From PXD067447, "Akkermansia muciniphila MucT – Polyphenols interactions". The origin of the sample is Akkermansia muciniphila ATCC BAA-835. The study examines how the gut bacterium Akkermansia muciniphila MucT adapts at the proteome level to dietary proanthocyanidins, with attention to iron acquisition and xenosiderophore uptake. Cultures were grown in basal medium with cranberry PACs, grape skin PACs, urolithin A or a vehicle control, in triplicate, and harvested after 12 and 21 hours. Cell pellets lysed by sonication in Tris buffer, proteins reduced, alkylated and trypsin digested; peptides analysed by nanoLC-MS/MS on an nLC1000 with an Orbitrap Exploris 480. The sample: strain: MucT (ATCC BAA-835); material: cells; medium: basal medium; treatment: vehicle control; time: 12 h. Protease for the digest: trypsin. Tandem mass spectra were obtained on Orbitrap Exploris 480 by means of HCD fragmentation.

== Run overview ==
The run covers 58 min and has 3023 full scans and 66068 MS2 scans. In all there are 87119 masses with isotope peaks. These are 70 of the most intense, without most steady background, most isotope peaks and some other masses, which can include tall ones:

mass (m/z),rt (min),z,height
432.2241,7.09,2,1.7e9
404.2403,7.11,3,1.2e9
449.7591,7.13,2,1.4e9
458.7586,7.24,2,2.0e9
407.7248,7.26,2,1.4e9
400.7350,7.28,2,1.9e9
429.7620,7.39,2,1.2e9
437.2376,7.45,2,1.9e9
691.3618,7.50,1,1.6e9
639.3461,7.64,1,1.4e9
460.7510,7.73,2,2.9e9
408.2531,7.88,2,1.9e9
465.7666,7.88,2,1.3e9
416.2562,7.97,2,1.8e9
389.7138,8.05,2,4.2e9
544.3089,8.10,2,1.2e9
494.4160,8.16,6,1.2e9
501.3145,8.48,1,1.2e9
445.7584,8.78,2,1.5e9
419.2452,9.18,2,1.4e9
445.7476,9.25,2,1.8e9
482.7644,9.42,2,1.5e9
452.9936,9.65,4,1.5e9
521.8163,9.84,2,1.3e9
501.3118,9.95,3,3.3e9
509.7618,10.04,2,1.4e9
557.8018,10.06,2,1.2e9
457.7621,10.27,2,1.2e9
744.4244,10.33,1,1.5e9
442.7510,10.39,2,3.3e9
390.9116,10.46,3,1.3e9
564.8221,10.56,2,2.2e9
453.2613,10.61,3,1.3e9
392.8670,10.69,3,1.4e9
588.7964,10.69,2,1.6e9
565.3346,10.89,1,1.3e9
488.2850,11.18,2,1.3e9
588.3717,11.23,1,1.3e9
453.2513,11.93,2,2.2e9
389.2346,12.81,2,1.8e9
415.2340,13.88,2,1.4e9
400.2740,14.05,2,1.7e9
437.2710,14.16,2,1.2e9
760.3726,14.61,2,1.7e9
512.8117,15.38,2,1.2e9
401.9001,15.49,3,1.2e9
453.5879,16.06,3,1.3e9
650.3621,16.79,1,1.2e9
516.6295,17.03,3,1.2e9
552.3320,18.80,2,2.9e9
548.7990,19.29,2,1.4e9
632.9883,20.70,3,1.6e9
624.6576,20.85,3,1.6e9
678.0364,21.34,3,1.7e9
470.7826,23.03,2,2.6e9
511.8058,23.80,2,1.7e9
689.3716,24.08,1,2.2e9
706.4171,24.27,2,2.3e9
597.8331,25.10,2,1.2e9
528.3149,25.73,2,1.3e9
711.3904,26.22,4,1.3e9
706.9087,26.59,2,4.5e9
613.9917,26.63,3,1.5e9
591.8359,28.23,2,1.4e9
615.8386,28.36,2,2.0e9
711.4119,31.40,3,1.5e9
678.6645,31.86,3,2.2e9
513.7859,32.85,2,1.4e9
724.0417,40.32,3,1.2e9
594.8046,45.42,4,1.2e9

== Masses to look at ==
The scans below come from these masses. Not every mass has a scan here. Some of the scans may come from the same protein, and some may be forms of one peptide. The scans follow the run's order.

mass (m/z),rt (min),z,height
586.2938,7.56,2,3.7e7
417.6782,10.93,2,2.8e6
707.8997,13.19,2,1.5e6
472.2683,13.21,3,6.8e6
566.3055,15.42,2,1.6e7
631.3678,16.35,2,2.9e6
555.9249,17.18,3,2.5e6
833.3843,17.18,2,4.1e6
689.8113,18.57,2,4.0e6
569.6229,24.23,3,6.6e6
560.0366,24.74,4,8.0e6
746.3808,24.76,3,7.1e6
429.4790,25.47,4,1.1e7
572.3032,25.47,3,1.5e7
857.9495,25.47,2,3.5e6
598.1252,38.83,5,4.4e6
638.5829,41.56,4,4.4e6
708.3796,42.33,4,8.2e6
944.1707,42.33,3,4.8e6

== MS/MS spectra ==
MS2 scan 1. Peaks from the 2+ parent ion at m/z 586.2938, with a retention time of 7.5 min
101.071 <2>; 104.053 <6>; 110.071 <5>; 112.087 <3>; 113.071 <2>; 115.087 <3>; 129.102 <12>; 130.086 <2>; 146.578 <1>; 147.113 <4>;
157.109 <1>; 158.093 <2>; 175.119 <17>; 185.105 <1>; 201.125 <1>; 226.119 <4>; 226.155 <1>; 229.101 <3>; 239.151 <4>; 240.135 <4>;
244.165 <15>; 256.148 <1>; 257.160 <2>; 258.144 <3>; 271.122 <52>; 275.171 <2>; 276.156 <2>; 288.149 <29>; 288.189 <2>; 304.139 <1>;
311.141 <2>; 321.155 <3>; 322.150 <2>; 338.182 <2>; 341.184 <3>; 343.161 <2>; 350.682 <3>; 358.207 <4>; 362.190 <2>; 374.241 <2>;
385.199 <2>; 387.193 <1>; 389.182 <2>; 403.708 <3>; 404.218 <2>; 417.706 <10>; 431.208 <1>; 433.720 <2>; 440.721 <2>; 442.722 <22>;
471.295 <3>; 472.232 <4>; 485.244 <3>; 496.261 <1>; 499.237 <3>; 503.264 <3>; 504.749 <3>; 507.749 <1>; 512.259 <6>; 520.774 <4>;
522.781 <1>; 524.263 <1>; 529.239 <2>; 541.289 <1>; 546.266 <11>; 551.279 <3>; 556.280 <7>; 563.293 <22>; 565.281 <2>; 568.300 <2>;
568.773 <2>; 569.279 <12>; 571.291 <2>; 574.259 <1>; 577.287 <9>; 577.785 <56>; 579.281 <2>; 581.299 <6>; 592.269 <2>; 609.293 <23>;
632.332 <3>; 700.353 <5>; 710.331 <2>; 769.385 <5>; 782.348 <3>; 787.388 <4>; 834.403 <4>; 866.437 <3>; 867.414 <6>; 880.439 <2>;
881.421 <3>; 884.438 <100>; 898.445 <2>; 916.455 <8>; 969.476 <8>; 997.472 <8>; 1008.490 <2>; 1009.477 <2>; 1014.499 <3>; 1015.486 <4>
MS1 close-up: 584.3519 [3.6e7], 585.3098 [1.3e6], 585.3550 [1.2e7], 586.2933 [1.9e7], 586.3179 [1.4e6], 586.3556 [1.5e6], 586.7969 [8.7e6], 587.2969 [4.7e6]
Top hit: unassigned

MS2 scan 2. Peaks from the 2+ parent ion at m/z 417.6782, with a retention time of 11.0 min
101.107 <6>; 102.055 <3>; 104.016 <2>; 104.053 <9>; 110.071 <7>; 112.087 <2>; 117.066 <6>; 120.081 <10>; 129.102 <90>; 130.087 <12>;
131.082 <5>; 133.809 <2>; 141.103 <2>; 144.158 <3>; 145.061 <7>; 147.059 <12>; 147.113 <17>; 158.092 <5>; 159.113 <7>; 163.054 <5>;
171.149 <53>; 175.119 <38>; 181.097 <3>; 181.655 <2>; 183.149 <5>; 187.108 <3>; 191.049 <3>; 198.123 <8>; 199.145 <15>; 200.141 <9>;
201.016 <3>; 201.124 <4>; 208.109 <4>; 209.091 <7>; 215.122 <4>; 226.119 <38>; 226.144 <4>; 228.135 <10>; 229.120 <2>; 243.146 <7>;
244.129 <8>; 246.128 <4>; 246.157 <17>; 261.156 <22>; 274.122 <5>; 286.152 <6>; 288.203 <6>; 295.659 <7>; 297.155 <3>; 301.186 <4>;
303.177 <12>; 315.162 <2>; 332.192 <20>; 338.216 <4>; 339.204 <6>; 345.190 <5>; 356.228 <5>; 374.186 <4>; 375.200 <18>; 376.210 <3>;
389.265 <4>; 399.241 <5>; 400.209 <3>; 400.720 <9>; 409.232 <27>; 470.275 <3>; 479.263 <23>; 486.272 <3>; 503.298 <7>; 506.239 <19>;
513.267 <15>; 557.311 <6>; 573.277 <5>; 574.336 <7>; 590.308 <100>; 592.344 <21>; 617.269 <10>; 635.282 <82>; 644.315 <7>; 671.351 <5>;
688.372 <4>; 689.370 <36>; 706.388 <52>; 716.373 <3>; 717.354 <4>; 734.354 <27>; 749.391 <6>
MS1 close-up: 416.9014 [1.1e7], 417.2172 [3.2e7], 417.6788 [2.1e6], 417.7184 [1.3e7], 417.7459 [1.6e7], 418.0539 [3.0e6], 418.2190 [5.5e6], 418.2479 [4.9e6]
Top hit: SCMPDGPK (0.90)
From: Glutamine-dependent NAD(+) synthetase (nadE, B2UPI0)
Annotated peaks:
101.107 → imm(K)
104.053 → imm(M)
129.102 → y1-H2O
130.087 → y1-NH3
147.113 → y1
163.054 → a2
191.049 → b2
301.186 → y3
513.267 → y5
Apparently also in the isolation window: KNLFANK [z=2] - b2 243.146, y2 261.156, y3 332.192, b3 356.228, y4 479.263, b4 503.298, b5 574.336, y5 592.344, y6 706.388

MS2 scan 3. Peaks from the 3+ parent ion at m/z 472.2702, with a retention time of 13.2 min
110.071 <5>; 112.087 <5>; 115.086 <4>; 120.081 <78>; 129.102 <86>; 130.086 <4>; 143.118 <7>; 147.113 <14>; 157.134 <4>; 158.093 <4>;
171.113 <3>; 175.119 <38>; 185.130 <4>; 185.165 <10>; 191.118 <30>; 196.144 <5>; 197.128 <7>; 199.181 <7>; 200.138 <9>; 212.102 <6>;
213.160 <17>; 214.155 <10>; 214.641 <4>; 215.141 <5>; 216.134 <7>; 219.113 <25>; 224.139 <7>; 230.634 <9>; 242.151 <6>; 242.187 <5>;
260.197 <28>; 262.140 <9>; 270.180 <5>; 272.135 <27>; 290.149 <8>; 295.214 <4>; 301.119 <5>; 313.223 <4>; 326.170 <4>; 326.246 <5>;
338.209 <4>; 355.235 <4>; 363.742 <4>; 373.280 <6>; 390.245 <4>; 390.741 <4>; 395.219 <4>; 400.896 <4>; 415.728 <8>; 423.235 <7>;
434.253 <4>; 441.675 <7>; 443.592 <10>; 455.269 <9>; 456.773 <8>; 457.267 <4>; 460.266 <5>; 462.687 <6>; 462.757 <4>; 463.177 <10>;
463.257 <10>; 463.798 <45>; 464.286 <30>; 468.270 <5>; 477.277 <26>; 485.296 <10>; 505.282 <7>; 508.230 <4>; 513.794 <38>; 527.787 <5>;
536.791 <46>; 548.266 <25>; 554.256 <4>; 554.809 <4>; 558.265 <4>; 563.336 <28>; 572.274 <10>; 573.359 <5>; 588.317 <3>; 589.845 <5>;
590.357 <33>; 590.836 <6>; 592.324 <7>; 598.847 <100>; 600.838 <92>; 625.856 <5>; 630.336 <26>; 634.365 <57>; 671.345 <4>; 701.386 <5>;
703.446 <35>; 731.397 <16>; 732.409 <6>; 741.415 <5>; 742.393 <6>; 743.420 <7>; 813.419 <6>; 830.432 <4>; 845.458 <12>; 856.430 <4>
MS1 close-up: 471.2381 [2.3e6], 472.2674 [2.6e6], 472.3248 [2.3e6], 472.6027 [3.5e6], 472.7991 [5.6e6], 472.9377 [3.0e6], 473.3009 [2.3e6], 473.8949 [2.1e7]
Top hit: FAAVNGELKPGRR (0.99)
From: Kelch repeat-containing protein (Amuc_1425, B2UKX4)
Annotated peaks:
112.087 → imm(R-NH3)
120.081 → imm(F)
158.093 → y1-NH3
175.119 → y1
191.118 → a2
219.113 → b2
290.149 → b3
363.742 → y6++
456.773 → y8++
468.270 → y4-NH3
485.296 → y4
505.282 → b10-H2O++
513.794 → y9++
554.809 → y10-NH3++
589.845 → y11-H2O++
598.847 → y11++
625.856 → y12-NH3++
634.365 → y12++
Apparently also in the isolation window: QLLLSSKR [z=2] - b2 242.151, b3 355.235, y3 390.245, y4 477.277, y6 703.446

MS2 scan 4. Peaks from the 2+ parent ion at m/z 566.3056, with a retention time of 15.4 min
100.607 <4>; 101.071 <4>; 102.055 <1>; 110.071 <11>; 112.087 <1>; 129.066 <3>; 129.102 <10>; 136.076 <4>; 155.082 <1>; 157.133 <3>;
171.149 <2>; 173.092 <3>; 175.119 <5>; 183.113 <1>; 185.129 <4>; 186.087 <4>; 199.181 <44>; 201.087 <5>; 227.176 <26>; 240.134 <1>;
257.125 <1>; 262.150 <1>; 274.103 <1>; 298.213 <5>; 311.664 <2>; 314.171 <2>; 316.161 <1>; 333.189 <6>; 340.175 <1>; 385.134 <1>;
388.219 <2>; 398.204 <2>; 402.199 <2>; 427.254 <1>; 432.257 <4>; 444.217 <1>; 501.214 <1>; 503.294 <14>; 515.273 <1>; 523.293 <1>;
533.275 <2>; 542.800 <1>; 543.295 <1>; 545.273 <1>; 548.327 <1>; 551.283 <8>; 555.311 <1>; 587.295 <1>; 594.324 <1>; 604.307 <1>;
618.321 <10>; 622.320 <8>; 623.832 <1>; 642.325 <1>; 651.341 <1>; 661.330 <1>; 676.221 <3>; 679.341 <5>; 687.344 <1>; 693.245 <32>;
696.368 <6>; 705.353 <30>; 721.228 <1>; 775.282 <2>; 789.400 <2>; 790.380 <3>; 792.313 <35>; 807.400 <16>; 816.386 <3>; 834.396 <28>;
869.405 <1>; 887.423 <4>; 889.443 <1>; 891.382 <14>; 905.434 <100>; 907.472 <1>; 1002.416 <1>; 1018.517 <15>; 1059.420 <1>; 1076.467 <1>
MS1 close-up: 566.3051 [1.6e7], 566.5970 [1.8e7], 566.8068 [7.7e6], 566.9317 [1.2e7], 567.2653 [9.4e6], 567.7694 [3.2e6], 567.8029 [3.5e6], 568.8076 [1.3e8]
Top hit: ILAESDAVASR (0.99)
From: Excinuclease ABC C subunit domain protein (Amuc_1237, B2URH7)
Annotated peaks:
102.055 → imm(E)
112.087 → imm(R-NH3)
157.133 → int LA-CO
173.092 → int AE-CO
175.119 → y1
185.129 → int LA
199.181 → a2
201.087 → int AE
227.176 → b2
262.150 → y2
274.103 → int SDA
298.213 → b3
314.171 → int LAE
316.161 → y3-NH3
333.189 → y3
427.254 → b4
432.257 → y4
444.217 → y9-H2O++
503.294 → y5
618.321 → y6
687.344 → y7-H2O
705.353 → y7
816.386 → y8-H2O
834.396 → y8
887.423 → y9-H2O
905.434 → y9
1018.517 → y10

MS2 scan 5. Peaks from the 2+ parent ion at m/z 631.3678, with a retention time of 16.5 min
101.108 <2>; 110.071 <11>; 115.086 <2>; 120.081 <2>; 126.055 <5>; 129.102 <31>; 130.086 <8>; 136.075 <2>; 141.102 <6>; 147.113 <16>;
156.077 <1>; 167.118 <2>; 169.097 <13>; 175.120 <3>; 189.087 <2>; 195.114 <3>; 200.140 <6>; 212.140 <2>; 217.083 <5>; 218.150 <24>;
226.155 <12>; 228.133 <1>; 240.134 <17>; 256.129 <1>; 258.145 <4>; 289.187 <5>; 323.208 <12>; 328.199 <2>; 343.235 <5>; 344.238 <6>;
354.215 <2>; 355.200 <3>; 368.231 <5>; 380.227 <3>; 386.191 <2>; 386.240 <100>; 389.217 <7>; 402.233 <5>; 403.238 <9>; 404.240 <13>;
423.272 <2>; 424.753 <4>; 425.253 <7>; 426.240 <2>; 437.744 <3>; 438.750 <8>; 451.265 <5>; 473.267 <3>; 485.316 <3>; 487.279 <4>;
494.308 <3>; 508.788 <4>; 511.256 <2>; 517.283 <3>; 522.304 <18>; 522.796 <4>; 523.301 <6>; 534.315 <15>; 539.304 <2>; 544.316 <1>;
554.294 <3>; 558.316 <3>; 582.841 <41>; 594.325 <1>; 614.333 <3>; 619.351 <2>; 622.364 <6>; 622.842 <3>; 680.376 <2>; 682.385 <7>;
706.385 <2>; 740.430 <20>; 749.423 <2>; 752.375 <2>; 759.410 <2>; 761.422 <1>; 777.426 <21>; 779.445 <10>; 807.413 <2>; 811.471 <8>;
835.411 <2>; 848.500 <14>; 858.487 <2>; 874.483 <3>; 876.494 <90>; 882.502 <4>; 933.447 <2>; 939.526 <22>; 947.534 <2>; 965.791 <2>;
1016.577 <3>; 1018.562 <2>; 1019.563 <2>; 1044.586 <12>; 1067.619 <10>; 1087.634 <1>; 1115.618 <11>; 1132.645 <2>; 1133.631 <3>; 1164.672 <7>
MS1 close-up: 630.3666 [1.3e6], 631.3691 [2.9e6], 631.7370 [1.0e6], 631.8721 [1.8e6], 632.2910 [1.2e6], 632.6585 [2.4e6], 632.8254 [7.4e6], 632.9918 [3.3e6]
Top hit: no confident match

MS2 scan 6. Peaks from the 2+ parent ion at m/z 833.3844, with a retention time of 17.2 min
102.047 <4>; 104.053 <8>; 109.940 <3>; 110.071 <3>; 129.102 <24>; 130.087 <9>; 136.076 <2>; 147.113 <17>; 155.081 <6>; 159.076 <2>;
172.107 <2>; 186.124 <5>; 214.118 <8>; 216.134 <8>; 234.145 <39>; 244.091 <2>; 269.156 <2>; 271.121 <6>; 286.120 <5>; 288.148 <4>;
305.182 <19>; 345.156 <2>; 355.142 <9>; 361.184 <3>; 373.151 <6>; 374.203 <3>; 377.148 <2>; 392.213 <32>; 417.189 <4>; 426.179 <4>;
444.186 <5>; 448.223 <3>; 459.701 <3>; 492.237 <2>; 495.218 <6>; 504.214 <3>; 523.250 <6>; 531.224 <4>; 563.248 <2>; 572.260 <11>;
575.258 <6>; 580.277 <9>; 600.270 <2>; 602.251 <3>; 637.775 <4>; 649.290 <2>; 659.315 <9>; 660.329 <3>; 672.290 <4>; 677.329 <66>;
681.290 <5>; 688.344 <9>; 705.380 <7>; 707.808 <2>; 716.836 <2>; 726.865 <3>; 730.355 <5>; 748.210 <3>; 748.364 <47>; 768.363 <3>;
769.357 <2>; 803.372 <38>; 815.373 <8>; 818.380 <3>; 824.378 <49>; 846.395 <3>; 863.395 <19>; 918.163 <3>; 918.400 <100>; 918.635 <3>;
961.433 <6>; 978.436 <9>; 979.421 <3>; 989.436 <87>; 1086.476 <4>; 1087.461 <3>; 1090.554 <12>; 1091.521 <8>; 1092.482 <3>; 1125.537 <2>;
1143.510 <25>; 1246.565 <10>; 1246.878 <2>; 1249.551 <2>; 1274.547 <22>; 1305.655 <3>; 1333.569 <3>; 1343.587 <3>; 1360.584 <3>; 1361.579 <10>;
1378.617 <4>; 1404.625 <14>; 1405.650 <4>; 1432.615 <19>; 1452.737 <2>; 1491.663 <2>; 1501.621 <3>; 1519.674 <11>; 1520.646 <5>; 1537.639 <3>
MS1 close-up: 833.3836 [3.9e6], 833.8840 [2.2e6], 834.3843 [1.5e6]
Top hit: MRESALDDAPGMSASK (0.99)
From: Excinuclease ABC C subunit domain protein (Amuc_1237, B2URH7)
Annotated peaks:
104.053 → imm(M)
129.102 → y1-H2O
130.087 → y1-NH3
147.113 → y1
155.081 → int PG
159.076 → int SA
216.134 → y2-H2O
234.145 → y2
271.121 → b2-NH3
286.120 → int PGM
288.148 → b2
305.182 → y3
373.151 → int PGMS
374.203 → y4-H2O
377.148 → int MSAS
392.213 → y4
417.189 → b3
459.701 → b8++
495.218 → b9++
504.214 → b4
523.250 → y5
531.224 → int PGMSAS
563.248 → y6-NH3
572.260 → b11++
575.258 → b5
580.277 → y6
637.775 → b12++
659.315 → y7-H2O
672.290 → b13-H2O++
677.329 → y7
681.290 → b13++
688.344 → b6
707.808 → b14-H2O++
730.355 → y8-H2O
748.364 → y8
803.372 → b7
824.378 → precursor-H2O++
863.395 → y9
918.400 → b8
961.433 → a9
989.436 → b9
1086.476 → b10
1091.521 → y11
1143.510 → b11
1249.551 → y13
1274.547 → b12
1343.587 → b13-H2O
1360.584 → y14-H2O
1361.579 → b13
1378.617 → y14
1404.625 → a14
1432.615 → b14
1491.663 → a15
1501.621 → b15-H2O
1519.674 → b15

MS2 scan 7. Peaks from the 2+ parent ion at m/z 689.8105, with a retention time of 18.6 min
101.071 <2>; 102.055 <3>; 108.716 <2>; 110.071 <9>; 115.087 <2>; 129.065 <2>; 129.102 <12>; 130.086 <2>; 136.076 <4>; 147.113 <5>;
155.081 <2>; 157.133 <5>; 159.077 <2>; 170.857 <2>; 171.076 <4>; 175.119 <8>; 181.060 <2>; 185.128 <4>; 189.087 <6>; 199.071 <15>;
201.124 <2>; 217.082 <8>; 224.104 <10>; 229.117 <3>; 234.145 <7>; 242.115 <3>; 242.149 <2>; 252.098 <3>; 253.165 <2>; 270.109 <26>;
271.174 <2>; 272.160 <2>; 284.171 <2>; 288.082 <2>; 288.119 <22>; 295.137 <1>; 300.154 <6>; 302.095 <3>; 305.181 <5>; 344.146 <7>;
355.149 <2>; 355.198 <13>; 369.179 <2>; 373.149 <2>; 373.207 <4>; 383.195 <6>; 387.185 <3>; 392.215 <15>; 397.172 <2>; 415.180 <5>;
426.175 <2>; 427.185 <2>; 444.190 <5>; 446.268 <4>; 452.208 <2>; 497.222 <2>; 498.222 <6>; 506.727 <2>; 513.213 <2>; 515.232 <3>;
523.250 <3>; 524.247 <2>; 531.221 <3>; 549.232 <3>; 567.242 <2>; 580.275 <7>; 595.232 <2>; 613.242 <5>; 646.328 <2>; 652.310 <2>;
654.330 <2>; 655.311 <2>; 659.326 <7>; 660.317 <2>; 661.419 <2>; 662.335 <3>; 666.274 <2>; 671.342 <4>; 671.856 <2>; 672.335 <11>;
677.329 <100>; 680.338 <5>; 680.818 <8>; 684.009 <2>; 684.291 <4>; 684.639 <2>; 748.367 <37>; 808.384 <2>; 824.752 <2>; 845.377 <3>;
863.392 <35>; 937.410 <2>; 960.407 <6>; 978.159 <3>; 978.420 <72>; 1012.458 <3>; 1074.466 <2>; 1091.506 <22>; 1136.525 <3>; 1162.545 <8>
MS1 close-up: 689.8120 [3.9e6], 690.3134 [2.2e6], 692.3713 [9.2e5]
Relative to scan 6, the neutral mass is about 287.15 Da lighter. The peaks in common include that scan's y3, y4, y5, y6, y7, y8, y9 and y11.
Top hit: ESALDDAPGMSASK (0.99)
From: Excinuclease ABC C subunit domain protein (Amuc_1237, B2URH7)
Annotated peaks:
102.055 → a1
129.102 → y1-H2O
130.086 → y1-NH3
147.113 → y1
155.081 → int PG
157.133 → int AL-CO
159.077 → int SA
185.128 → int AL
189.087 → a2
199.071 → b2-H2O
201.124 → int LD-CO
217.082 → b2
229.117 → int LD
234.145 → y2
270.109 → b3-H2O
272.160 → int SAL
288.119 → b3
300.154 → int ALD
305.181 → y3
344.146 → int LDD
383.195 → b4-H2O
387.185 → int SALD
392.215 → y4
415.180 → int ALDD
444.190 → int PGMSA
498.222 → b5-H2O
523.250 → y5
531.221 → int PGMSAS
580.275 → y6
613.242 → b6-H2O
659.326 → y7-H2O
677.329 → y7
684.291 → b7-H2O
748.367 → y8
845.377 → y9-H2O
863.392 → y9
960.407 → y10-H2O
978.420 → y10
1074.466 → y11-NH3
1091.506 → y11
1162.545 → y12

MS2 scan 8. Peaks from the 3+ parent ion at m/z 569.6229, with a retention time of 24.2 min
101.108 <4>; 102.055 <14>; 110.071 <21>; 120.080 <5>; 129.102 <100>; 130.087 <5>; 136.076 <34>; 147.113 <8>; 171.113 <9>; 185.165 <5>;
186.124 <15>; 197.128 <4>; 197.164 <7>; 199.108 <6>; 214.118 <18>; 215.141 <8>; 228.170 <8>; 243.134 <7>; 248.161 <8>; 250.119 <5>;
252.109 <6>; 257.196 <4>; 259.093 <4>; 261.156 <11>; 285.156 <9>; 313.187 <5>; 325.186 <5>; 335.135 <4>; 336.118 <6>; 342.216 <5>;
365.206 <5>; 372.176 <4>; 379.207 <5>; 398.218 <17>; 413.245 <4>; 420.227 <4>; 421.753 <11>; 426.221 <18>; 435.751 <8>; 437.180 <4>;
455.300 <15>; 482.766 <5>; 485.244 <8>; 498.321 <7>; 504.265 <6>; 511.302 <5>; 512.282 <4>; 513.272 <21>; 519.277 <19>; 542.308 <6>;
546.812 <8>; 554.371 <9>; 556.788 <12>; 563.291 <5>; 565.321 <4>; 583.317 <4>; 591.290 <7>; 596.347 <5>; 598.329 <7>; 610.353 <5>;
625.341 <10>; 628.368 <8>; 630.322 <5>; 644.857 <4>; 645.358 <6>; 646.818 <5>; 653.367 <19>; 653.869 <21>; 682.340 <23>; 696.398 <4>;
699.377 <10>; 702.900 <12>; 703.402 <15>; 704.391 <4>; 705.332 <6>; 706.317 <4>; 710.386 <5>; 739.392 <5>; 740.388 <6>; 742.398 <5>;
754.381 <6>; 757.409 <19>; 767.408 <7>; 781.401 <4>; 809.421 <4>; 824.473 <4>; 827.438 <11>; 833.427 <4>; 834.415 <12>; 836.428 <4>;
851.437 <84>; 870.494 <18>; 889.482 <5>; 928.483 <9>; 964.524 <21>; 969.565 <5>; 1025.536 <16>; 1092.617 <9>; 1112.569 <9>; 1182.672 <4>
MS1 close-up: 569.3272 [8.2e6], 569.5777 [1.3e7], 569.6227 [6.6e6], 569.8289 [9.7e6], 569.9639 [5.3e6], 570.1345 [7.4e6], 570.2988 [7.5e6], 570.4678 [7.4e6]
Top hit: LGNYFSPTGATLSNHK (0.98)
From: Excinuclease ABC C subunit domain protein (Amuc_1237, B2URH7)
Annotated peaks:
101.108 → imm(K)
110.071 → imm(H)
120.080 → imm(F)
129.102 → y1-H2O
130.087 → y1-NH3
136.076 → imm(Y)
147.113 → y1
171.113 → b2
285.156 → b3
335.135 → int GNY
398.218 → y3
485.244 → y4
504.265 → y10-H2O++
513.272 → y10++
556.788 → y11++
598.329 → y5
630.322 → y12++
699.377 → y6
809.421 → y8-H2O
827.438 → y8
928.483 → y9
1025.536 → y10
1112.569 → y11
Apparently also in the isolation window: KKELEELVNVKIPENLHNK [z=4] - b2 257.196, y2 261.156, y4 511.302, y5 625.341, b5 628.368, y6 754.381, b6 757.409, y7 851.437, b7 870.494, y8 964.524, b8 969.565, y9 1092.617, b10 1182.672

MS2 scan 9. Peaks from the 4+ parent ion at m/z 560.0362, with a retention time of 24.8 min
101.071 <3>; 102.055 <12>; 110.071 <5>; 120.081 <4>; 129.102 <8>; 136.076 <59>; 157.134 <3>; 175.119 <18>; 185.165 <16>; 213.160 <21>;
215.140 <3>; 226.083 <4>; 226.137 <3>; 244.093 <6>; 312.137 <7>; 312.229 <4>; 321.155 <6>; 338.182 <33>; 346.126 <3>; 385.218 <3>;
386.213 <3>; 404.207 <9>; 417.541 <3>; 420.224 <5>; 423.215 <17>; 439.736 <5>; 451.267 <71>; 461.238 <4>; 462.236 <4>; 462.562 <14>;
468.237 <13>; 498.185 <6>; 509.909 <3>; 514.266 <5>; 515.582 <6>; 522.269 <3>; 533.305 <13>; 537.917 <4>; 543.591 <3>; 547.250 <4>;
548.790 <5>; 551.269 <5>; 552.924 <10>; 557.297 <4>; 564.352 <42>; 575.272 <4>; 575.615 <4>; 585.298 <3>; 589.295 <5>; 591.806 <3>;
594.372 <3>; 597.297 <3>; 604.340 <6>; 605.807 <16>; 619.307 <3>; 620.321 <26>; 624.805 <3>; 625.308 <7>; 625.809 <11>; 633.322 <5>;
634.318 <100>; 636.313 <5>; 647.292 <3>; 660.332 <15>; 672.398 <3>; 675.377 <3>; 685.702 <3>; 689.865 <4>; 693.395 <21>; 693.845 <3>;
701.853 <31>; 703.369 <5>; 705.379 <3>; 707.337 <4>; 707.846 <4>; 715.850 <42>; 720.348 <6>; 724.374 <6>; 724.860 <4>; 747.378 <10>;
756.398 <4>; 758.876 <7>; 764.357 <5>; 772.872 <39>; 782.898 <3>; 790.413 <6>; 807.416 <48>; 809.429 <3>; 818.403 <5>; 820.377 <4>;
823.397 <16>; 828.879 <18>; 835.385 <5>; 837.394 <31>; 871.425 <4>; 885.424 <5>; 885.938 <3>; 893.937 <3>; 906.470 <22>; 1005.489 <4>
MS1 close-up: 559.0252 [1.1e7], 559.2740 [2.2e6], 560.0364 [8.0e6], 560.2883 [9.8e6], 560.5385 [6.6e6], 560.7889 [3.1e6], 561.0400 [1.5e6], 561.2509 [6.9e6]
Top hit: IRDEAHRFANGYNELLYR (0.99)
From: Excinuclease ABC C subunit domain protein (Amuc_1237, B2URH7)
Annotated peaks:
102.055 → imm(E)
110.071 → imm(H)
120.081 → imm(F)
136.076 → imm(Y)
175.119 → y1
226.083 → int NE-H2O
226.137 → y3++
244.093 → int NE
321.155 → y2-NH3
338.182 → y2
385.218 → b3
404.207 → b10+++
423.215 → b11+++
439.736 → b7++
451.267 → y3
514.266 → b4
515.582 → b13+++
548.790 → b9++
564.352 → y4
585.298 → b5
597.297 → b10-NH3++
605.807 → b10++
625.308 → b11-H2O++
625.809 → b11-NH3++
634.318 → b11++
675.377 → y5-H2O
693.395 → y5
707.337 → b12-NH3++
715.850 → b12++
764.357 → b13-NH3++
772.872 → b13++
790.413 → y6-NH3
818.403 → y13-NH3++
828.879 → b14-NH3++
837.394 → b14++
885.424 → b15-NH3++
893.937 → b15++

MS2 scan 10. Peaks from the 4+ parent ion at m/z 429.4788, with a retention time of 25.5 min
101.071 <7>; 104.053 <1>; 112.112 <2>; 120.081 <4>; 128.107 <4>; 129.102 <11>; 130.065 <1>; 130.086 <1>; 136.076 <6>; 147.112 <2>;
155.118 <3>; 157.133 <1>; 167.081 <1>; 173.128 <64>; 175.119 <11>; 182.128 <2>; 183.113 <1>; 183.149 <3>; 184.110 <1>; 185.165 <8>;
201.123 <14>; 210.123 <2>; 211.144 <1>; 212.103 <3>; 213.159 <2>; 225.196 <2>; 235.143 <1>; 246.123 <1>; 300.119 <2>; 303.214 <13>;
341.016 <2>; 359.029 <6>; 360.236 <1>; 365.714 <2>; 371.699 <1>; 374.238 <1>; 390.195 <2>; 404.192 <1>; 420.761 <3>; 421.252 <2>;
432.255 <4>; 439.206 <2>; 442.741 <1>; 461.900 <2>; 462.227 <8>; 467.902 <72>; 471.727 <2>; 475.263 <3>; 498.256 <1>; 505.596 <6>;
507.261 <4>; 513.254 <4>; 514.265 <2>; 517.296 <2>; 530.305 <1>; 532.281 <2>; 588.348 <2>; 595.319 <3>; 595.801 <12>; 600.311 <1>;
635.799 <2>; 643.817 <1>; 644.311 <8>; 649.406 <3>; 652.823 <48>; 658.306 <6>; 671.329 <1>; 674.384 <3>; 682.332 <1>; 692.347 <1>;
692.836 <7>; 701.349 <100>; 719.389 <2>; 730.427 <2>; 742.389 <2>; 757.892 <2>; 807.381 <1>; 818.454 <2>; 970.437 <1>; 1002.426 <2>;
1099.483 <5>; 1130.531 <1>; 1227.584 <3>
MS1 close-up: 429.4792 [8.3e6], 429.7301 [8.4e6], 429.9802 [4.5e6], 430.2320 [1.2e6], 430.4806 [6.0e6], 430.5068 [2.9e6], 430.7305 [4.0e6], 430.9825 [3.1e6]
Top hit: TVLPNYREFYEKR (0.99)
From: Glutamine-dependent NAD(+) synthetase (nadE, B2UPI0)
Annotated peaks:
120.081 → imm(F)
136.076 → imm(Y)
173.128 → a2
175.119 → y1
183.113 → b2-H2O
183.149 → int LP-CO
184.110 → int PN-CO
185.165 → int VL-CO
201.123 → b2
211.144 → int LP
212.103 → int PN
213.159 → int VL
303.214 → y2
371.699 → y5++
432.255 → y3
467.902 → y10+++
505.596 → y11+++
514.265 → y7++
595.319 → y4
595.801 → y8++
643.817 → y9-H2O++
644.311 → y9-NH3++
652.823 → y9++
692.347 → y10-H2O++
692.836 → y10-NH3++
701.349 → y10++
742.389 → y5
757.892 → y11++
807.381 → int PNYREF

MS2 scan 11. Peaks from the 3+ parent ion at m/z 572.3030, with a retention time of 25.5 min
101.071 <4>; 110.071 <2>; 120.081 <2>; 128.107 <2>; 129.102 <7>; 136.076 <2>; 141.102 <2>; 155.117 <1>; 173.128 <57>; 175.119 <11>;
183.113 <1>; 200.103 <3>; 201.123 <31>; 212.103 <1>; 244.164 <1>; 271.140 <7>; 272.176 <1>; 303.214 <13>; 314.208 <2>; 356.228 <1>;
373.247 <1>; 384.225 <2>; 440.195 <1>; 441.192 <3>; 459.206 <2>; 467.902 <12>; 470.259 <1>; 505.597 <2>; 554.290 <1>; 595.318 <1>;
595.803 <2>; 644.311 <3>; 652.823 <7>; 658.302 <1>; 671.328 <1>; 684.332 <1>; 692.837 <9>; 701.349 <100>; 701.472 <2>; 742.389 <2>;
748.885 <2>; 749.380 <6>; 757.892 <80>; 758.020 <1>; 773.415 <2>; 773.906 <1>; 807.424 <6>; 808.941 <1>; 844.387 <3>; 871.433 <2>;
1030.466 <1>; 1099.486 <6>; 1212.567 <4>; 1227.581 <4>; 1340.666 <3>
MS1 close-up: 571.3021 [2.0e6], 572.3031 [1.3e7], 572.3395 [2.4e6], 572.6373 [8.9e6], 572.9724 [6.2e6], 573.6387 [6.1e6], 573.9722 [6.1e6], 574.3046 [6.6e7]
Same neutral mass as scan 10, in a different charge state and at about the same time. Recurring here: that scan's y4, y5, y8++, y9++, y10++, y10+++, y11++ and y11+++.
Top hit: TVLPNYREFYEKR (0.99)
From: Glutamine-dependent NAD(+) synthetase (nadE, B2UPI0)
Annotated peaks:
120.081 → imm(F)
136.076 → imm(Y)
173.128 → a2
175.119 → y1
183.113 → b2-H2O
201.123 → b2
212.103 → int PN
303.214 → y2
314.208 → b3
467.902 → y10+++
505.597 → y11+++
595.318 → y4
595.803 → y8++
644.311 → y9-NH3++
652.823 → y9++
692.837 → y10-NH3++
701.349 → y10++
742.389 → y5
748.885 → y11-H2O++
749.380 → y11-NH3++
757.892 → y11++
807.424 → y12++
871.433 → y6

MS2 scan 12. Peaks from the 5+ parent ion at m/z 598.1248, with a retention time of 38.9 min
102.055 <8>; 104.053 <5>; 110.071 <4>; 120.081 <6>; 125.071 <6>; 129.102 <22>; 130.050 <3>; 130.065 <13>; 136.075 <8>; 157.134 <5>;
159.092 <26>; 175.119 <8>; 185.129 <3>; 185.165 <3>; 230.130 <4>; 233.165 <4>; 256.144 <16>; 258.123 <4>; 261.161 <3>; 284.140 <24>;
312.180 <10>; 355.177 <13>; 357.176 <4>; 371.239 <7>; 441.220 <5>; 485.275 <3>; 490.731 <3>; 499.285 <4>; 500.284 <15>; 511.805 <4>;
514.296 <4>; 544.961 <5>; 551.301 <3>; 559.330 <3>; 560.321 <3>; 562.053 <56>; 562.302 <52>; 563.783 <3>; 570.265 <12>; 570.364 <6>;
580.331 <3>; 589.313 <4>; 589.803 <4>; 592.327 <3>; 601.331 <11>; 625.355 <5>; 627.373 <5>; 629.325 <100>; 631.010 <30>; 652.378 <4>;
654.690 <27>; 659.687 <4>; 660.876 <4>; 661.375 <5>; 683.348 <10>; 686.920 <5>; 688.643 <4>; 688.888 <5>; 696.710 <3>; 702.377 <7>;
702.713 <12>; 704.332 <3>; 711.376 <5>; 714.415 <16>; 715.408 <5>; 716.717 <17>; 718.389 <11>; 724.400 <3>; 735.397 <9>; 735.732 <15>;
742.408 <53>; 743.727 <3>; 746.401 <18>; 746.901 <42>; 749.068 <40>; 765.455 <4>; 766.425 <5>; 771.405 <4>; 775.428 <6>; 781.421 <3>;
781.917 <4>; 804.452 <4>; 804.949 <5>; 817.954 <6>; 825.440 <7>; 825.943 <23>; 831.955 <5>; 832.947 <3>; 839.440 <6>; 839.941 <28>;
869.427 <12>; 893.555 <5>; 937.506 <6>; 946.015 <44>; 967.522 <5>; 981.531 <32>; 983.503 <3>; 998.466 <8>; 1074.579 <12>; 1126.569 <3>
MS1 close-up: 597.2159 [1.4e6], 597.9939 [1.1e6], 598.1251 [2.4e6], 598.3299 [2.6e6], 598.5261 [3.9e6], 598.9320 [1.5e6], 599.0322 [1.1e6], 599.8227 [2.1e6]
Top hit: RTLEELPWAPADRLVLKEWLEEHR (0.99)
From: 8-oxo-dGTP diphosphatase (Amuc_0100, B2ULQ1)
Annotated peaks:
102.055 → imm(E)
110.071 → imm(H)
159.092 → imm(W)
175.119 → y1
230.130 → int WA-CO
256.144 → int PW-CO
258.123 → int WA
284.140 → int PW
312.180 → y2
355.177 → int PWA
371.239 → b3
441.220 → y3
490.731 → y7-H2O++
500.284 → b4
563.783 → y8++
570.265 → y4
601.331 → a5
629.325 → b5
631.010 → y15+++
652.378 → int PADRLV
654.690 → y16+++
683.348 → y5
714.415 → a6
716.717 → y17+++
724.400 → b6-H2O
742.408 → b6
749.068 → y18+++
804.452 → y12++
804.949 → y12++ 13C
869.427 → y6
937.506 → y15-NH3++
946.015 → y15++
981.531 → y16++
998.466 → y7
1074.579 → y17++
1126.569 → y8

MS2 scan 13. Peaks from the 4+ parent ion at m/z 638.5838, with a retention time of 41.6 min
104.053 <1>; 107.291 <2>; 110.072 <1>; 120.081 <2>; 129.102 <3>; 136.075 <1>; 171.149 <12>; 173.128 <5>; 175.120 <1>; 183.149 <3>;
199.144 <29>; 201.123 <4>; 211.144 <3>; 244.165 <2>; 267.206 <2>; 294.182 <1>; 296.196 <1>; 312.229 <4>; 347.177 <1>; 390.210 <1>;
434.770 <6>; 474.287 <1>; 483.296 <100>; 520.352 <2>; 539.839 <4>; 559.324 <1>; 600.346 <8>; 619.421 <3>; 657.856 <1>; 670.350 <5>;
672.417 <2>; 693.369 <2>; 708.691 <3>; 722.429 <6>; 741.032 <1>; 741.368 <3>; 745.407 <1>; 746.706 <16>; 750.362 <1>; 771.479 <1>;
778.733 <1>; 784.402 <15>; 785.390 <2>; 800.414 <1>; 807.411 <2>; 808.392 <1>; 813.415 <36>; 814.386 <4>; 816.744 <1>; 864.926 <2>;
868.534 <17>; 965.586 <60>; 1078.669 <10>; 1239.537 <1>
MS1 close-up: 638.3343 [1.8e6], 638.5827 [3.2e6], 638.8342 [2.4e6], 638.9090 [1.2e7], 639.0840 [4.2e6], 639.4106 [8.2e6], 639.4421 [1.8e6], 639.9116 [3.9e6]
Top hit: ISINDYNRNFDQAVRLLEGTGR (0.90)
From: Excinuclease ABC C subunit domain protein (Amuc_1237, B2URH7)
Annotated peaks:
120.081 → imm(F)
136.075 → imm(Y)
173.128 → a2
175.120 → y1
201.123 → b2
296.196 → b3-H2O
390.210 → y4
600.346 → y11++
657.856 → y12++
670.350 → y17+++
708.691 → y18+++
746.706 → y19+++
784.402 → y20+++
813.415 → y21+++
Apparently also in the isolation window: VVIPPVLIVCPK [z=2] - b2 199.144, y2 244.165, b3 312.229, y3 347.177, y5 559.324, y7 771.479, y8 868.534, y9 965.586, y10 1078.669

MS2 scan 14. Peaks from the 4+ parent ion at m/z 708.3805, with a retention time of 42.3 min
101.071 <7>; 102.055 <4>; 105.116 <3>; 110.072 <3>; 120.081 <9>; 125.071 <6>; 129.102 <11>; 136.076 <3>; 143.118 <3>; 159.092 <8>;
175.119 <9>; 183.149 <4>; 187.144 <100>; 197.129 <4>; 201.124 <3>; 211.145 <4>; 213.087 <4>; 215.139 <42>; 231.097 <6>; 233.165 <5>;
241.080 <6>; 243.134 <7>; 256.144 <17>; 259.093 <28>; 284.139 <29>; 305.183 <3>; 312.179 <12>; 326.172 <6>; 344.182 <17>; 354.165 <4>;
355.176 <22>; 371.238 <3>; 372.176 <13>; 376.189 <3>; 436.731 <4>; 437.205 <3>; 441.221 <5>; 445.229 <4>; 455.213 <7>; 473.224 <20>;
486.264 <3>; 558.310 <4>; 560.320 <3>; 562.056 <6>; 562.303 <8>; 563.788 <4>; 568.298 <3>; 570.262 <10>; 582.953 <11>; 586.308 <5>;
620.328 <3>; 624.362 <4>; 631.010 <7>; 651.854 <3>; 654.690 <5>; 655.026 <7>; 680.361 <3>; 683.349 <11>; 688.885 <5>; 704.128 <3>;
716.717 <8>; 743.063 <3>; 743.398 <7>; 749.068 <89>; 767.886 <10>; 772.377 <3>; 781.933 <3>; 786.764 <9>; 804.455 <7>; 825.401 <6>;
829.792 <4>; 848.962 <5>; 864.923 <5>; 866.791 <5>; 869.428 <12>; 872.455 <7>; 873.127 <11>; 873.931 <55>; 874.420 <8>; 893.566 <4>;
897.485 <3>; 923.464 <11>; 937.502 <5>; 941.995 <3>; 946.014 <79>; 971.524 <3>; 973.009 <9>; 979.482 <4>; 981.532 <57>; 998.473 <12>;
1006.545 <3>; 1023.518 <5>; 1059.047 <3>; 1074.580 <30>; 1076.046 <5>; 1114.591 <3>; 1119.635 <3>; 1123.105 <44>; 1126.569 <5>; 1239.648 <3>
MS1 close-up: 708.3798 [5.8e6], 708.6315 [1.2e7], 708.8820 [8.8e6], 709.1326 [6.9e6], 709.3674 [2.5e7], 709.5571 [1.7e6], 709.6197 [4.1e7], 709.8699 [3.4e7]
Relative to scan 12, this peptide measures about 156.09 Da lighter. Recurring here: that scan's y4, y7, y8, y8++, y12++, y15++, y15+++ and y18+++. Moved by the same mass: scan 12's b3 to 215.139 (b2 here), b4 to 344.182 (b3 here), b5 to 473.224 (b4 here), b6 to 586.308 (b5 here).
Top hit: TLEELPWAPADRLVLKEWLEEHR (0.99)
From: 8-oxo-dGTP diphosphatase (Amuc_0100, B2ULQ1)
Annotated peaks:
102.055 → imm(E)
110.072 → imm(H)
159.092 → imm(W)
175.119 → y1
183.149 → int LP-CO
187.144 → a2
197.129 → b2-H2O
211.145 → int LP
215.139 → b2
231.097 → int EE-CO
241.080 → int EE-H2O
243.134 → int LE
256.144 → int PW-CO
259.093 → int EE
284.139 → int PW
312.179 → y2
326.172 → b3-H2O
344.182 → b3
354.165 → int LEE-H2O
355.176 → int PWA
372.176 → int LEE
376.189 → y8+++
441.221 → y3
445.229 → a4
455.213 → b4-H2O
473.224 → b4
558.310 → a5
563.788 → y8++
568.298 → b5-H2O
570.262 → y4
586.308 → b5
620.328 → y9++
631.010 → y15+++
654.690 → b17+++
655.026 → b17+++ 13C
704.128 → precursor-NH3++++
716.717 → b18+++
749.068 → y18+++
786.764 → y19+++
804.455 → y12++
897.485 → y14++
937.502 → y15-NH3++
946.014 → y15++
981.532 → b17++
998.473 → y7
1074.580 → b18++
1114.591 → y18-NH3++
1123.105 → y18++
1126.569 → y8
1239.648 → y9

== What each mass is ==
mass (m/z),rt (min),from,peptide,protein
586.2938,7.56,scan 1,unlabelled,-
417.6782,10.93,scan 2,SCMPDGPK,nadE
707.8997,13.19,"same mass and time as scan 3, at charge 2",FAAVNGELKPGRR,Kelch repeat-containing protein (B2UKX4)
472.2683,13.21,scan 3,FAAVNGELKPGRR,Kelch repeat-containing protein (B2UKX4)
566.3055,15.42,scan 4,ILAESDAVASR,Excinuclease ABC C subunit domain protein (B2URH7)
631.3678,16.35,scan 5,unlabelled,-
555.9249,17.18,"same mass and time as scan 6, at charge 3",MRESALDDAPGMSASK,Excinuclease ABC C subunit domain protein (B2URH7)
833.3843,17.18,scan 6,MRESALDDAPGMSASK,Excinuclease ABC C subunit domain protein (B2URH7)
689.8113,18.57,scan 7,ESALDDAPGMSASK,Excinuclease ABC C subunit domain protein (B2URH7)
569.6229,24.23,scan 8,LGNYFSPTGATLSNHK,Excinuclease ABC C subunit domain protein (B2URH7)
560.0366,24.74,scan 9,IRDEAHRFANGYNELLYR,Excinuclease ABC C subunit domain protein (B2URH7)
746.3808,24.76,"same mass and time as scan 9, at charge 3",IRDEAHRFANGYNELLYR,Excinuclease ABC C subunit domain protein (B2URH7)
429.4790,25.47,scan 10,TVLPNYREFYEKR,nadE
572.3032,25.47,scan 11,TVLPNYREFYEKR,nadE
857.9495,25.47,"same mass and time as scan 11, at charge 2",TVLPNYREFYEKR,nadE
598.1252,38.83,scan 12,RTLEELPWAPADRLVLKEWLEEHR,8-oxo-dGTP diphosphatase (B2ULQ1)
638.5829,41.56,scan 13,ISINDYNRNFDQAVRLLEGTGR,Excinuclease ABC C subunit domain protein (B2URH7)
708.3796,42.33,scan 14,TLEELPWAPADRLVLKEWLEEHR,8-oxo-dGTP diphosphatase (B2ULQ1)
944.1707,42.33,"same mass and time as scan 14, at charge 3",TLEELPWAPADRLVLKEWLEEHR,8-oxo-dGTP diphosphatase (B2ULQ1)

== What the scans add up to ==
- Scans 2, 10 and 11: 2 peptides of Glutamine-dependent NAD(+) synthetase (nadE, B2UPI0). These scans cover residues 115-127 and 607-614 of its 644 residues.
- Scans 4, 6, 7, 8, 9 and 13: 6 peptides of Excinuclease ABC C subunit domain protein (Amuc_1237, B2URH7). These scans cover residues 21-36, 165-186, 320-330, 417-434 and 437-452 of its 498 residues.
- Scans 12 and 14: 2 peptides of 8-oxo-dGTP diphosphatase (Amuc_0100, B2ULQ1). These scans cover residues 112-135 of its 135 residues.